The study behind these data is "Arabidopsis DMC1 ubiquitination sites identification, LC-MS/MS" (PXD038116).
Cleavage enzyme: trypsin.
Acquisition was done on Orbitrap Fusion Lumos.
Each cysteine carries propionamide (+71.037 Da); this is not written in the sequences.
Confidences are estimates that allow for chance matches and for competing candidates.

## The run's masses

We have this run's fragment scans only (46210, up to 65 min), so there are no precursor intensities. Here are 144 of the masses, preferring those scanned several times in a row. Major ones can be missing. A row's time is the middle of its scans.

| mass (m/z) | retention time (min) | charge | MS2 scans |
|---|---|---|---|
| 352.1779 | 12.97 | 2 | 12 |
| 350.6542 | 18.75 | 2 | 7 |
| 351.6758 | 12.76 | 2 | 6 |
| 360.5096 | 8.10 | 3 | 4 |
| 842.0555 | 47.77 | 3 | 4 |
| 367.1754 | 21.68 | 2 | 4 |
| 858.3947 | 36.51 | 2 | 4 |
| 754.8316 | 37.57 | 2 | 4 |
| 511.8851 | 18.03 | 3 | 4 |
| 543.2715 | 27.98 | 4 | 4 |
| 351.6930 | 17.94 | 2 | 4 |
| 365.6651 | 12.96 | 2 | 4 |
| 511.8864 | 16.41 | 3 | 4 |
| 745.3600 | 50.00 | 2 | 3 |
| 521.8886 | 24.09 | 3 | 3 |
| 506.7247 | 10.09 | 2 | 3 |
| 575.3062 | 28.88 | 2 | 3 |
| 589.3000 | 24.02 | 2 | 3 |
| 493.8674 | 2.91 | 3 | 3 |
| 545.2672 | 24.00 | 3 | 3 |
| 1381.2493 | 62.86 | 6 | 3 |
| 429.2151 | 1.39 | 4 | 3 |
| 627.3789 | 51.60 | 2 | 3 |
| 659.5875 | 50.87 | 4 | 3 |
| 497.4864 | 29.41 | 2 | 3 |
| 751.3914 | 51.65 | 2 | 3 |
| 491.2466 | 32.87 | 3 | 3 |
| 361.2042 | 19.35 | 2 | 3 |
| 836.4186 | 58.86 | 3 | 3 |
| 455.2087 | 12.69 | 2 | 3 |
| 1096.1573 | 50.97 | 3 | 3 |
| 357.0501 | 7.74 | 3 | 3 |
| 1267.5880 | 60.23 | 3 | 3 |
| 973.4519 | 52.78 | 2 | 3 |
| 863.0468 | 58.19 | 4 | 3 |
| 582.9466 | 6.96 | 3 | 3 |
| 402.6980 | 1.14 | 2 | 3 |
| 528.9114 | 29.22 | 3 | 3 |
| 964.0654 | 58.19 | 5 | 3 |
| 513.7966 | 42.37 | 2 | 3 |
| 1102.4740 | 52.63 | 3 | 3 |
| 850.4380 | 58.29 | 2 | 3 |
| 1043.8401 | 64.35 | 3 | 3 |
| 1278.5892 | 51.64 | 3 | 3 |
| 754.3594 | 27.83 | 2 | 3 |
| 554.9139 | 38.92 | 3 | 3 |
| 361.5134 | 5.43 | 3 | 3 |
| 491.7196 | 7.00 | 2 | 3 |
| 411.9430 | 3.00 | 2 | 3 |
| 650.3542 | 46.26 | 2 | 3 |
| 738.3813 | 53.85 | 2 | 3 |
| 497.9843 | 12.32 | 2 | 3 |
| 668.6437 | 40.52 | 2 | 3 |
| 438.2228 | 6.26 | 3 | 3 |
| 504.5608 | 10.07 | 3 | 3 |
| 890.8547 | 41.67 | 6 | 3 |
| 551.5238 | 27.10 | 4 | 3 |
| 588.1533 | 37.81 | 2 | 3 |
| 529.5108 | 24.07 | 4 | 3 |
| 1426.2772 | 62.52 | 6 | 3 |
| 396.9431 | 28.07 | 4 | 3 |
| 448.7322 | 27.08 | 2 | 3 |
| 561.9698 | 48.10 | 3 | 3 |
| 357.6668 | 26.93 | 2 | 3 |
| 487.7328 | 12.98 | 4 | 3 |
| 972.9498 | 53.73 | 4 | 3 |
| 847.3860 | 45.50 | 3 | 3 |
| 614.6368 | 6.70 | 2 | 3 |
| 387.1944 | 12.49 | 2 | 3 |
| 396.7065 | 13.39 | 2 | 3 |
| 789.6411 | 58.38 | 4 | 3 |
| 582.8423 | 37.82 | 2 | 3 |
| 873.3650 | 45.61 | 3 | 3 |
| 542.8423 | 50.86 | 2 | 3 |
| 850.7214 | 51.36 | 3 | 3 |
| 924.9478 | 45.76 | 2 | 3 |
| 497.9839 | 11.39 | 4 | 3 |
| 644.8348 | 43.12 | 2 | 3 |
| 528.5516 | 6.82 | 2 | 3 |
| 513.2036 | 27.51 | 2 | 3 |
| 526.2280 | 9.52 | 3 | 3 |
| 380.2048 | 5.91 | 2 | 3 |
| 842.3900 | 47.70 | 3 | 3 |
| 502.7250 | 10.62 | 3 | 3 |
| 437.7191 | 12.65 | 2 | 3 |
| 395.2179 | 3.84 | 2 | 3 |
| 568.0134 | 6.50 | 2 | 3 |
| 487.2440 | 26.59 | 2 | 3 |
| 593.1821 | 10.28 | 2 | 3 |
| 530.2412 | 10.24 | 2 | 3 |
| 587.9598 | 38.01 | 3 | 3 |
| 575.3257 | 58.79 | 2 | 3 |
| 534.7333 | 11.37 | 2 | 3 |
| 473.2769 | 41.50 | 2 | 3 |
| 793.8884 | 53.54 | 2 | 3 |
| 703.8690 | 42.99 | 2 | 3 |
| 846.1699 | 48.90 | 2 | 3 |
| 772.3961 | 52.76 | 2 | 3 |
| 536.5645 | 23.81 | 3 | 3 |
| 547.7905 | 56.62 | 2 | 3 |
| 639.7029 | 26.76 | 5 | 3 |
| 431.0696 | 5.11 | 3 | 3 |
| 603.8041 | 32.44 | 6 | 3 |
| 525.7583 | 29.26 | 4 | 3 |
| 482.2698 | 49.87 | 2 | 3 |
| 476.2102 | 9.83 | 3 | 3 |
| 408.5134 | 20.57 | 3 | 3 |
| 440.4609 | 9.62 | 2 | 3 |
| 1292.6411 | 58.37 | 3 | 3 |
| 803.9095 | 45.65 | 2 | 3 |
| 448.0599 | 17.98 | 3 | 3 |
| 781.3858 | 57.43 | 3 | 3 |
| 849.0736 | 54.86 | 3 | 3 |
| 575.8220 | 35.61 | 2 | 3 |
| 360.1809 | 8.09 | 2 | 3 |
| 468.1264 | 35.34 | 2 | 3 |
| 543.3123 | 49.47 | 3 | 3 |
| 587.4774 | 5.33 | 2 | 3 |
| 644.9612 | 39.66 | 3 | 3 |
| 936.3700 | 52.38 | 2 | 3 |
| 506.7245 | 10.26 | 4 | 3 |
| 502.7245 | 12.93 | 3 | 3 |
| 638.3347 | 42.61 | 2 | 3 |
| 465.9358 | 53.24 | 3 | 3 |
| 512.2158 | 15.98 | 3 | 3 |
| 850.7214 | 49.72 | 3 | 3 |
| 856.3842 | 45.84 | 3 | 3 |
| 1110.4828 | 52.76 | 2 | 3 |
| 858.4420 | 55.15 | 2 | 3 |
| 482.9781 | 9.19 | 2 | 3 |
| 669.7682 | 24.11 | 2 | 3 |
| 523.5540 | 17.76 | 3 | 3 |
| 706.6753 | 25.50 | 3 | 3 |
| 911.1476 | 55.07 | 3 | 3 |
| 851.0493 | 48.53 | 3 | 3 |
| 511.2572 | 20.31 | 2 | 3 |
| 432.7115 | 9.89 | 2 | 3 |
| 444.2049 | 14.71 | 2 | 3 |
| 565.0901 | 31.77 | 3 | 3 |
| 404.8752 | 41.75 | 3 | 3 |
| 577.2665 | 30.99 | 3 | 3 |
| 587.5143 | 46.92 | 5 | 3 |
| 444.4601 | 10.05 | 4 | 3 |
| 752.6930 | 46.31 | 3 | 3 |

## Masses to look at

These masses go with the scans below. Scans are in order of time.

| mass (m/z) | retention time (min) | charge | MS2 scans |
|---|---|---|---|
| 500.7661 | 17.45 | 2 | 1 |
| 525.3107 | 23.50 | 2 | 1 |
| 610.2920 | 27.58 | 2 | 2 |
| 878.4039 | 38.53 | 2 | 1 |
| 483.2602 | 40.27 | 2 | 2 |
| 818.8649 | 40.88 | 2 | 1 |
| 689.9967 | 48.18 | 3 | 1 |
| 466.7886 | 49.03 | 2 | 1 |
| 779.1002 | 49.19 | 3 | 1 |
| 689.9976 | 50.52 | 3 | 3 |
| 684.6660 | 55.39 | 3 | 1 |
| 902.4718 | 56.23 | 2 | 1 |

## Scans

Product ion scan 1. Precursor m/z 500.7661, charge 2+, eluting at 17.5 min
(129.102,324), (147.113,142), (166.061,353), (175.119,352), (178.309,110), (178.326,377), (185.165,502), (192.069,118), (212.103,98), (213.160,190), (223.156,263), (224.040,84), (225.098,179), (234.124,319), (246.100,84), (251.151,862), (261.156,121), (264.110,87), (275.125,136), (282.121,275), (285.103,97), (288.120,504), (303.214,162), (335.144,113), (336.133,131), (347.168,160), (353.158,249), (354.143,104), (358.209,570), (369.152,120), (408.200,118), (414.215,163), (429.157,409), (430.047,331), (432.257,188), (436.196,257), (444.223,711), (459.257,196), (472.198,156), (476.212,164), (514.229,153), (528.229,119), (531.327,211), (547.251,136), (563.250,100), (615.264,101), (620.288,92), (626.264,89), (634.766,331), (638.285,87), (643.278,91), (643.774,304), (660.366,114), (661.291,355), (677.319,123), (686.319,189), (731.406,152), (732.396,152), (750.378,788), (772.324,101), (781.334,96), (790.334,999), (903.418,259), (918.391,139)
Identified fragments: 147.113 y1 +K, 261.156 y2 +N, 358.209 y3 +P, 459.257 y4 +T, 750.378 y6 +YQ, 444.223 y7^2 +H, 251.151 b2 +LH, 414.215 b3 +Y, 129.102 y1-H2O, 223.156 a2
Putative IDs:
1) LHYQTPNK (confident, 99%)
Likely interfering peptide: VLENAEGDR/2 at m/z 501.75, with 175.119 y1, 213.160 b2, 347.168 y3, 476.212 y4, 547.251 y5, 661.291 y6, 790.334 y7, 903.418 y8

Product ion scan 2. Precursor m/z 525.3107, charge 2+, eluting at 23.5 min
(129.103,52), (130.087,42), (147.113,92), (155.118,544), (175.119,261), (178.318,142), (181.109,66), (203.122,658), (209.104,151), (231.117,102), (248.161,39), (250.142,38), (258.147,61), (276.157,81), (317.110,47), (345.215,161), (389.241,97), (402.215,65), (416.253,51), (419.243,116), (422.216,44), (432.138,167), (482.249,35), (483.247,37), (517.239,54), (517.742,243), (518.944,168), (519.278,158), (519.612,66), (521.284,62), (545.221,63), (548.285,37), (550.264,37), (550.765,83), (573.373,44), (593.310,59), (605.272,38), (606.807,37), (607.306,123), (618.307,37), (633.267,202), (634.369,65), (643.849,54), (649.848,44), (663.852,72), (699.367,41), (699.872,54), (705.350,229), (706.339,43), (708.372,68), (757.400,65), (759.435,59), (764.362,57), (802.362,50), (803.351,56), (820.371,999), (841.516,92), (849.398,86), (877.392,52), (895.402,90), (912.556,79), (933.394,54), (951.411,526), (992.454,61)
Identified fragments: 147.113 y1 +K, 248.161 y2 +T, 345.215 y3 +P, 416.253 y4 +A, 841.516 y9, 912.556 y10 +A, 209.104 b2 +HA, 422.216 b5 +GGV, 521.284 b6 +V, 634.369 b7 +I, 129.103 y1-H2O, 130.087 y1-NH3, 181.109 a2
Putative IDs:
1) HAGGVVIAPTK (probable, 90%)
Likely interfering peptide: VMDSNDLEK/2 at m/z 525.74, with 231.117 b2, 276.157 y2, 389.241 y3, 618.307 y5, 820.371 y7, 951.411 y8

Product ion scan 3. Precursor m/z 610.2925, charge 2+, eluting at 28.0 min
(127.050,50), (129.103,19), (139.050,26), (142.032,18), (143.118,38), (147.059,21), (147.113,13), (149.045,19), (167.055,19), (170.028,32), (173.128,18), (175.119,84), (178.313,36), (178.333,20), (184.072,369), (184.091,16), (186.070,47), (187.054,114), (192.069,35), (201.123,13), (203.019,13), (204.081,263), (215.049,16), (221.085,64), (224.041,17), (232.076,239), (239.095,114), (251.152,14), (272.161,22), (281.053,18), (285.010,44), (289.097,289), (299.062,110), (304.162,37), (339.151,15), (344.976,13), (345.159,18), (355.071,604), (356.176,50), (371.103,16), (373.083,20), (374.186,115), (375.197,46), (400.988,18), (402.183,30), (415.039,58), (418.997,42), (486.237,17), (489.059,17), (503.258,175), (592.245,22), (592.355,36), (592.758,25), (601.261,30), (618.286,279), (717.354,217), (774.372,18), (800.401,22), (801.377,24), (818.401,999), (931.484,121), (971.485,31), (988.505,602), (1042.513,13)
Identified fragments: 175.119 y1 +R, 304.162 y2 +E, 375.197 y3 +A, 503.258 y4 +Q, 618.286 y5 +D, 717.354 y6 +V, 818.401 y7 +T, 931.484 y8 +I, 988.505 y9 +G, 232.076 b2 +GC, 289.097 b3 +G, 402.183 b4 +I, 601.261 y5-NH3, 801.377 y7-NH3, 971.485 y9-NH3, 204.081 a2, 374.186 a4, 173.128 int. TV-CO, 201.123 int. TV, 272.161 int. GIT, 345.159 int. CGI
Putative IDs:
1) GCGITVDQAER (confident, 99%)

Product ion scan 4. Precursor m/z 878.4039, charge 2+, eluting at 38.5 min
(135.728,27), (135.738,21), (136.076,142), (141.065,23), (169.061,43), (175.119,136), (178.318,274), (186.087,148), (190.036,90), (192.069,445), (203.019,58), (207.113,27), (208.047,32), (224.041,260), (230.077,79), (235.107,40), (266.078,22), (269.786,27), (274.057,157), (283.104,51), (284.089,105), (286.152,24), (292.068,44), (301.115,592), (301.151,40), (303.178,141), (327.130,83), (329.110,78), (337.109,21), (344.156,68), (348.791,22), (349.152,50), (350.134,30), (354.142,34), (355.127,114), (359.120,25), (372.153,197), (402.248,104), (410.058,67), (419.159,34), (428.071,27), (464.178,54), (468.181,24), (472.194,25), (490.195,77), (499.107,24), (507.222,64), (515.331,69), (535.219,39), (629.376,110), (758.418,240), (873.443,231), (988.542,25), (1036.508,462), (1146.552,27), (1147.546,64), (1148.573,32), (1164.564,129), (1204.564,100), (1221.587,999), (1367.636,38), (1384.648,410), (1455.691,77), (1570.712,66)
Identified fragments: 175.119 y1 +R, 303.178 y2 +Q, 402.248 y3 +V, 515.331 y4 +L, 629.376 y5 +N, 758.418 y6 +E, 873.443 y7 +D, 1036.508 y8 +Y, 1164.564 y9 +Q, 1221.587 y10 +G, 1384.648 y11 +Y, 1455.691 y12 +A, 1570.712 y13 +D, 186.087 b2 +AN, 301.115 b3 +D, 372.153 b4 +A, 535.219 b5 +Y, 286.152 y2-NH3, 1146.552 y9-H2O, 1147.546 y9-NH3, 1204.564 y10-NH3, 1367.636 y11-NH3, 169.061 b2-NH3, 283.104 b3-H2O, 284.089 b3-NH3, 354.142 b4-H2O, 355.127 b4-NH3, 344.156 a4, 507.222 a5, 207.113 int. AY-CO, 230.077 int. ND, 235.107 int. AY, 349.152 int. YGQ, 350.134 int. DAY, 359.120 int. DEN, 464.178 int. NDAY, 136.076 Y immonium
Putative IDs:
1) ANDAYGQYDENLVQR (confident, 99%)

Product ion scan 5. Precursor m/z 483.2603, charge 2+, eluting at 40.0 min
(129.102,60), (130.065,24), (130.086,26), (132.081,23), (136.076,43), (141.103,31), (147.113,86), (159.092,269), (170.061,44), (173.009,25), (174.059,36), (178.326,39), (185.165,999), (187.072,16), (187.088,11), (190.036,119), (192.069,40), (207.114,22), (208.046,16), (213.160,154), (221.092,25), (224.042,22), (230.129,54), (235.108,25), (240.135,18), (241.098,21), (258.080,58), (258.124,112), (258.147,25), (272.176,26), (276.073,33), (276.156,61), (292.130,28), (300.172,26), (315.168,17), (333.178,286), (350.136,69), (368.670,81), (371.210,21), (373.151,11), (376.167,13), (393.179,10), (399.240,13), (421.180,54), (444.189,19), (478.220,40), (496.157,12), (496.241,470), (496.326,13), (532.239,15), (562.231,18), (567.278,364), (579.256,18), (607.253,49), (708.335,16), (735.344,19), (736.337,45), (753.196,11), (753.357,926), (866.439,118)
Identified fragments: 147.113 y1 +K, 276.156 y2 +E, 333.178 y3 +G, 496.241 y4 +Y, 567.278 y5 +A, 753.357 y6 +W, 866.439 y7 +I, 213.160 b2 +VI, 399.240 b3 +W, 129.102 y1-H2O, 130.086 y1-NH3, 258.147 y2-H2O, 315.168 y3-H2O, 735.344 y6-H2O, 736.337 y6-NH3, 368.670 y6-NH3^2, 185.165 a2, 187.072 int. GE, 207.114 int. AY-CO, 221.092 int. YG, 230.129 int. WA-CO, 235.108 int. AY, 258.124 int. WA, 272.176 int. IW-CO, 292.130 int. AYG, 300.172 int. IW, 350.136 int. YGE, 371.210 int. IWA, 136.076 Y immonium, 159.092 W immonium
Putative IDs:
1) VIWAYGEK (confident, 99%)

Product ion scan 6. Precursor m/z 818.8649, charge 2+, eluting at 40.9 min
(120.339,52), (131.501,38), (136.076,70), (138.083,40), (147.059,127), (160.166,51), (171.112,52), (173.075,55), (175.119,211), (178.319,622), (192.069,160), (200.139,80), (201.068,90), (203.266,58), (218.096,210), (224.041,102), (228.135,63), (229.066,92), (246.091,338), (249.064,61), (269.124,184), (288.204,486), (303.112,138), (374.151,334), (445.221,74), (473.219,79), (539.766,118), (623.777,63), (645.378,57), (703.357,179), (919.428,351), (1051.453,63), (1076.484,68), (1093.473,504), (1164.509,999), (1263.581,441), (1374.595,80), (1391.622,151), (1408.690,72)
Identified fragments: 175.119 y1 +R, 288.204 y2 +I, 703.357 y5 +WND, 919.428 y7 +SE, 1093.473 y8 +C, 1164.509 y9 +A, 1263.581 y10 +V, 246.091 b2 +AC, 374.151 b3 +Q, 473.219 b4 +V, 623.777 y10-NH3^2, 218.096 a2, 445.221 a4, 171.112 int. VA, 200.139 int. QV-CO, 228.135 int. QV, 303.112 int. CQ
Putative IDs:
1) ACQVACSEWNDIR (confident, 99%)

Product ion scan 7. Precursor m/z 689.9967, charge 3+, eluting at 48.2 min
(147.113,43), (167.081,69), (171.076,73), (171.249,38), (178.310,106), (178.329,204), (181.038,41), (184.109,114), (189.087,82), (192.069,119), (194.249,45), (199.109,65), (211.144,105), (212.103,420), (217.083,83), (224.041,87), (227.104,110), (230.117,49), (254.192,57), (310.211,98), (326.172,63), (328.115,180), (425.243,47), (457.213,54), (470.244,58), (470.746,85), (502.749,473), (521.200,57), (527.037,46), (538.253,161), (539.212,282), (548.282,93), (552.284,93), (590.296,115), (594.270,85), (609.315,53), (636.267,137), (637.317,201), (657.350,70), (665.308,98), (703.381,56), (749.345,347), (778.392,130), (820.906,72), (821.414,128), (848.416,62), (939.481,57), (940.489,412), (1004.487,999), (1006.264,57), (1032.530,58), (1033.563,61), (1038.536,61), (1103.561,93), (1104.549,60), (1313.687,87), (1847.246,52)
Identified fragments: 147.113 y1 +K, 457.213 y3 +M[Oxidation]Y, 594.270 y4 +H, 665.308 y5 +A, 778.392 y6 +I, 1004.487 y8 +PE, 502.749 y8^2, 1103.561 y9 +V, 552.284 y9^2, 1313.687 y11 +PL, 657.350 y11^2, 820.906 y14^2 +PDD, 217.083 b2 +TD, 940.489 y8-CH4SO, 470.746 y8-CH4SO^2, 189.087 a2, 310.211 int. PLV, 326.172 int. DPL, 328.115 int. PDD, 538.253 int. PDDPL, 539.212 int. PNPDD, 548.282 int. PEIAH, 636.267 int. PNPDDP, 637.317 int. PDDPLV, 821.414 y14^2+i
Putative IDs:
1) TDPNPDDPLVPEIAHM[Oxidation]YK (confident, 99%)

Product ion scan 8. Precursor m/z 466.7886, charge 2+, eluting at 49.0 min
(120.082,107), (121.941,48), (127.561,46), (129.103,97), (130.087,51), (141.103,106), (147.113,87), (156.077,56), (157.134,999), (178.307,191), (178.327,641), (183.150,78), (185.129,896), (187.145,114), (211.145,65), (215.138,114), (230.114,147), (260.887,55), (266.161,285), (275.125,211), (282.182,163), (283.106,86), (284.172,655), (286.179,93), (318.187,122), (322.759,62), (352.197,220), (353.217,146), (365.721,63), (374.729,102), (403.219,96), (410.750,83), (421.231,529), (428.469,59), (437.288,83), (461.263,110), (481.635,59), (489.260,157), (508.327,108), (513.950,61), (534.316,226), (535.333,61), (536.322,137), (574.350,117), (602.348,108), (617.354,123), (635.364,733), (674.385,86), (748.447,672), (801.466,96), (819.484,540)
Identified fragments: 147.113 y1 +K, 284.172 y2 +H, 421.231 y3 +H, 534.316 y4 +L, 635.364 y5 +T, 318.187 y5^2, 748.447 y6 +I, 374.729 y6^2, 819.484 y7 +A, 185.129 b2 +IA, 129.103 y1-H2O, 130.087 y1-NH3, 266.161 y2-H2O, 403.219 y3-H2O, 617.354 y5-H2O, 365.721 y6-H2O^2, 157.134 a2, 187.145 int. IT-CO, 215.138 int. IT, 275.125 int. HH, 286.179 int. AIT, 352.197 int. TLH, 489.260 int. TLHH
Putative IDs:
1) IAITLHHK (confident, 99%)

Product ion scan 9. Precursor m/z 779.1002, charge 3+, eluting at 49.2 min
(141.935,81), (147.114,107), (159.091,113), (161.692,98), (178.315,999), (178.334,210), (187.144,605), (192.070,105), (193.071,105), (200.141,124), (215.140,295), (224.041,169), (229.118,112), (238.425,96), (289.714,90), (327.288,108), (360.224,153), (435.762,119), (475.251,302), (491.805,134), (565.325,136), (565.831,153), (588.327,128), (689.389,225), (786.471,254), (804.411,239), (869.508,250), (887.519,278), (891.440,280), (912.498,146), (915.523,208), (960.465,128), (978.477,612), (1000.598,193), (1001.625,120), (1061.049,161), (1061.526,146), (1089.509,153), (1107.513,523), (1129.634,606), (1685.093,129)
Identified fragments: 147.114 y1 +K, 360.224 y3 +NV, 475.251 y4 +D, 588.327 y5 +I, 689.389 y6 +T, 804.411 y7 +D, 891.440 y8 +S, 215.140 b2 +TL, 187.144 a2
Putative IDs:
1) TLTGKTITLEVERSDTIDNVK as its M+2 isotope (probable, 90%)

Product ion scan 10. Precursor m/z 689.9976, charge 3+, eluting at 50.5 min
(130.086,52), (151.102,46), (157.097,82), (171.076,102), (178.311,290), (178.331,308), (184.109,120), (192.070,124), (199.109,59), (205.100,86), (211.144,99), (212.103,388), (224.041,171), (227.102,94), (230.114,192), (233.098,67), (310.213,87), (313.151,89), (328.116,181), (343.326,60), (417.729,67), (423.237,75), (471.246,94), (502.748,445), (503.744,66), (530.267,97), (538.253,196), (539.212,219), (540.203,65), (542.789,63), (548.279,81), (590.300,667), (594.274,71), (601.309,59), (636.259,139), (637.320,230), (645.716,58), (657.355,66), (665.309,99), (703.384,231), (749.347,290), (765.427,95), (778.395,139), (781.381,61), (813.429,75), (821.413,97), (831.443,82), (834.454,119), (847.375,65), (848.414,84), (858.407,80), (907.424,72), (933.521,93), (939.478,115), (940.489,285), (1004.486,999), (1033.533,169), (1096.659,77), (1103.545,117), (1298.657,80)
The same precursor as scan 7, but 2 min later. Recurring here: that scan's y4, y5, y6, y8, y8^2, y9 and y11^2.
Identified fragments: 594.274 y4, 665.309 y5 +A, 778.395 y6 +I, 907.424 y7 +E, 1004.486 y8 +P, 502.748 y8^2, 1103.545 y9 +V, 657.355 y11^2 +PL, 130.086 y1-NH3, 601.309 y5-CH4SO, 940.489 y8-CH4SO, 310.213 int. PLV, 328.116 int. PDD, 538.253 int. PDDPL, 539.212 int. PNPDD, 637.320 int. PDDPLV
Putative IDs:
1) TDPNPDDPLVPEIAHM[Oxidation]YK (probable, 90%)

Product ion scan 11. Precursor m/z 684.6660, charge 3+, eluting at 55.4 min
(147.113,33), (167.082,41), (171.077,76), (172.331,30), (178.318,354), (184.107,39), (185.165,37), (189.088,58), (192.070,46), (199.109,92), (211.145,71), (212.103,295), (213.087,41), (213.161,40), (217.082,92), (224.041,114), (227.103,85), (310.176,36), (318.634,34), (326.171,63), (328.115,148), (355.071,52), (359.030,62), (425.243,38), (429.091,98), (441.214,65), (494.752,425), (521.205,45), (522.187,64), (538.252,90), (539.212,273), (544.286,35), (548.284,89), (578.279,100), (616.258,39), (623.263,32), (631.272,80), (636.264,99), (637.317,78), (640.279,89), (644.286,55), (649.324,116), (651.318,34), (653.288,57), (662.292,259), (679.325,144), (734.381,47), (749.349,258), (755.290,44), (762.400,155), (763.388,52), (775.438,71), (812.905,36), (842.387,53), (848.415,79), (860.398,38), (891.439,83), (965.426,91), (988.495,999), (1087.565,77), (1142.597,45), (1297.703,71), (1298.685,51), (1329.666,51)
Compared with scan 7, the neutral mass is about 15.99 Da lighter. Shared peaks include that scan's b2 and y1. Shifted by that mass: scan 7's y3 to 441.214, y4 to 578.279, y5 to 649.324, y6 to 762.400, y8 to 988.495.
Identified fragments: 147.113 y1 +K, 310.176 y2 +Y, 441.214 y3 +M, 578.279 y4 +H, 649.324 y5 +A, 762.400 y6 +I, 891.439 y7 +E, 988.495 y8 +P, 494.752 y8^2, 1087.565 y9 +V, 544.286 y9^2, 1297.703 y11 +PL, 812.905 y14^2 +PDD, 217.082 b2 +TD, 755.290 b7, 965.426 b9 +PL, 189.088 a2, 326.171 int. DPL, 328.115 int. PDD, 425.243 int. DPLV, 538.252 int. PDDPL, 539.212 int. PNPDD, 548.284 int. PEIAH, 636.264 int. PNPDDP, 637.317 int. PDDPLV, 679.325 int. PEIAHM
Putative IDs:
1) TDPNPDDPLVPEIAHMYK (confident, 99%)

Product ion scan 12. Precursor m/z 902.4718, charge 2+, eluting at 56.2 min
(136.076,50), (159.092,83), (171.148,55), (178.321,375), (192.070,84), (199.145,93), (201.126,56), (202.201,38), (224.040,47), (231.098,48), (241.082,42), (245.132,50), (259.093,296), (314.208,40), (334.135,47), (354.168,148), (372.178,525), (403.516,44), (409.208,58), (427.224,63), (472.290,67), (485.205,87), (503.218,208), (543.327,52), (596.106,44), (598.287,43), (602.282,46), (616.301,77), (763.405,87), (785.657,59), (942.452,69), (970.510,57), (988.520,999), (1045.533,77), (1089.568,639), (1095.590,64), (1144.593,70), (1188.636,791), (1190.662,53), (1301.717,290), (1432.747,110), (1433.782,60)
Identified fragments: 472.290 y4, 543.327 y5 +A, 763.405 y7 +GY, 988.520 y9 +PQ, 1089.568 y10 +T, 1188.636 y11 +V, 1301.717 y12 +I, 1432.747 y13 +M, 259.093 b2 +EE, 372.178 b3 +L, 503.218 b4 +M, 616.301 b5 +I, 970.510 y9-H2O, 241.082 b2-H2O, 354.168 b3-H2O, 485.205 b4-H2O, 598.287 b5-H2O, 231.098 a2, 245.132 int. LM, 314.208 int. IVT, 136.076 Y immonium
Putative IDs:
1) EELMIVTPQGYAPVTR (confident, 99%)

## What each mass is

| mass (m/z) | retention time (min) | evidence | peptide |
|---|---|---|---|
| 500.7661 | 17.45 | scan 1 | LHYQTPNK |
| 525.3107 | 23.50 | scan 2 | HAGGVVIAPTK |
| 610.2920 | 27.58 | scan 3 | GCGITVDQAER |
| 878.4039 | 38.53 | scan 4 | ANDAYGQYDENLVQR |
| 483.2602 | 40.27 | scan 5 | VIWAYGEK |
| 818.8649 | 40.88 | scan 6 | ACQVACSEWNDIR |
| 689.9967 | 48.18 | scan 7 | TDPNPDDPLVPEIAHM[Oxidation]YK |
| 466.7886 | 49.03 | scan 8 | IAITLHHK |
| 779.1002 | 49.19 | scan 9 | TLTGKTITLEVERSDTIDNVK as its M+2 isotope |
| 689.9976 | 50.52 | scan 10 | TDPNPDDPLVPEIAHM[Oxidation]YK |
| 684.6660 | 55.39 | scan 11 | TDPNPDDPLVPEIAHMYK |
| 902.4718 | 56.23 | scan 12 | EELMIVTPQGYAPVTR |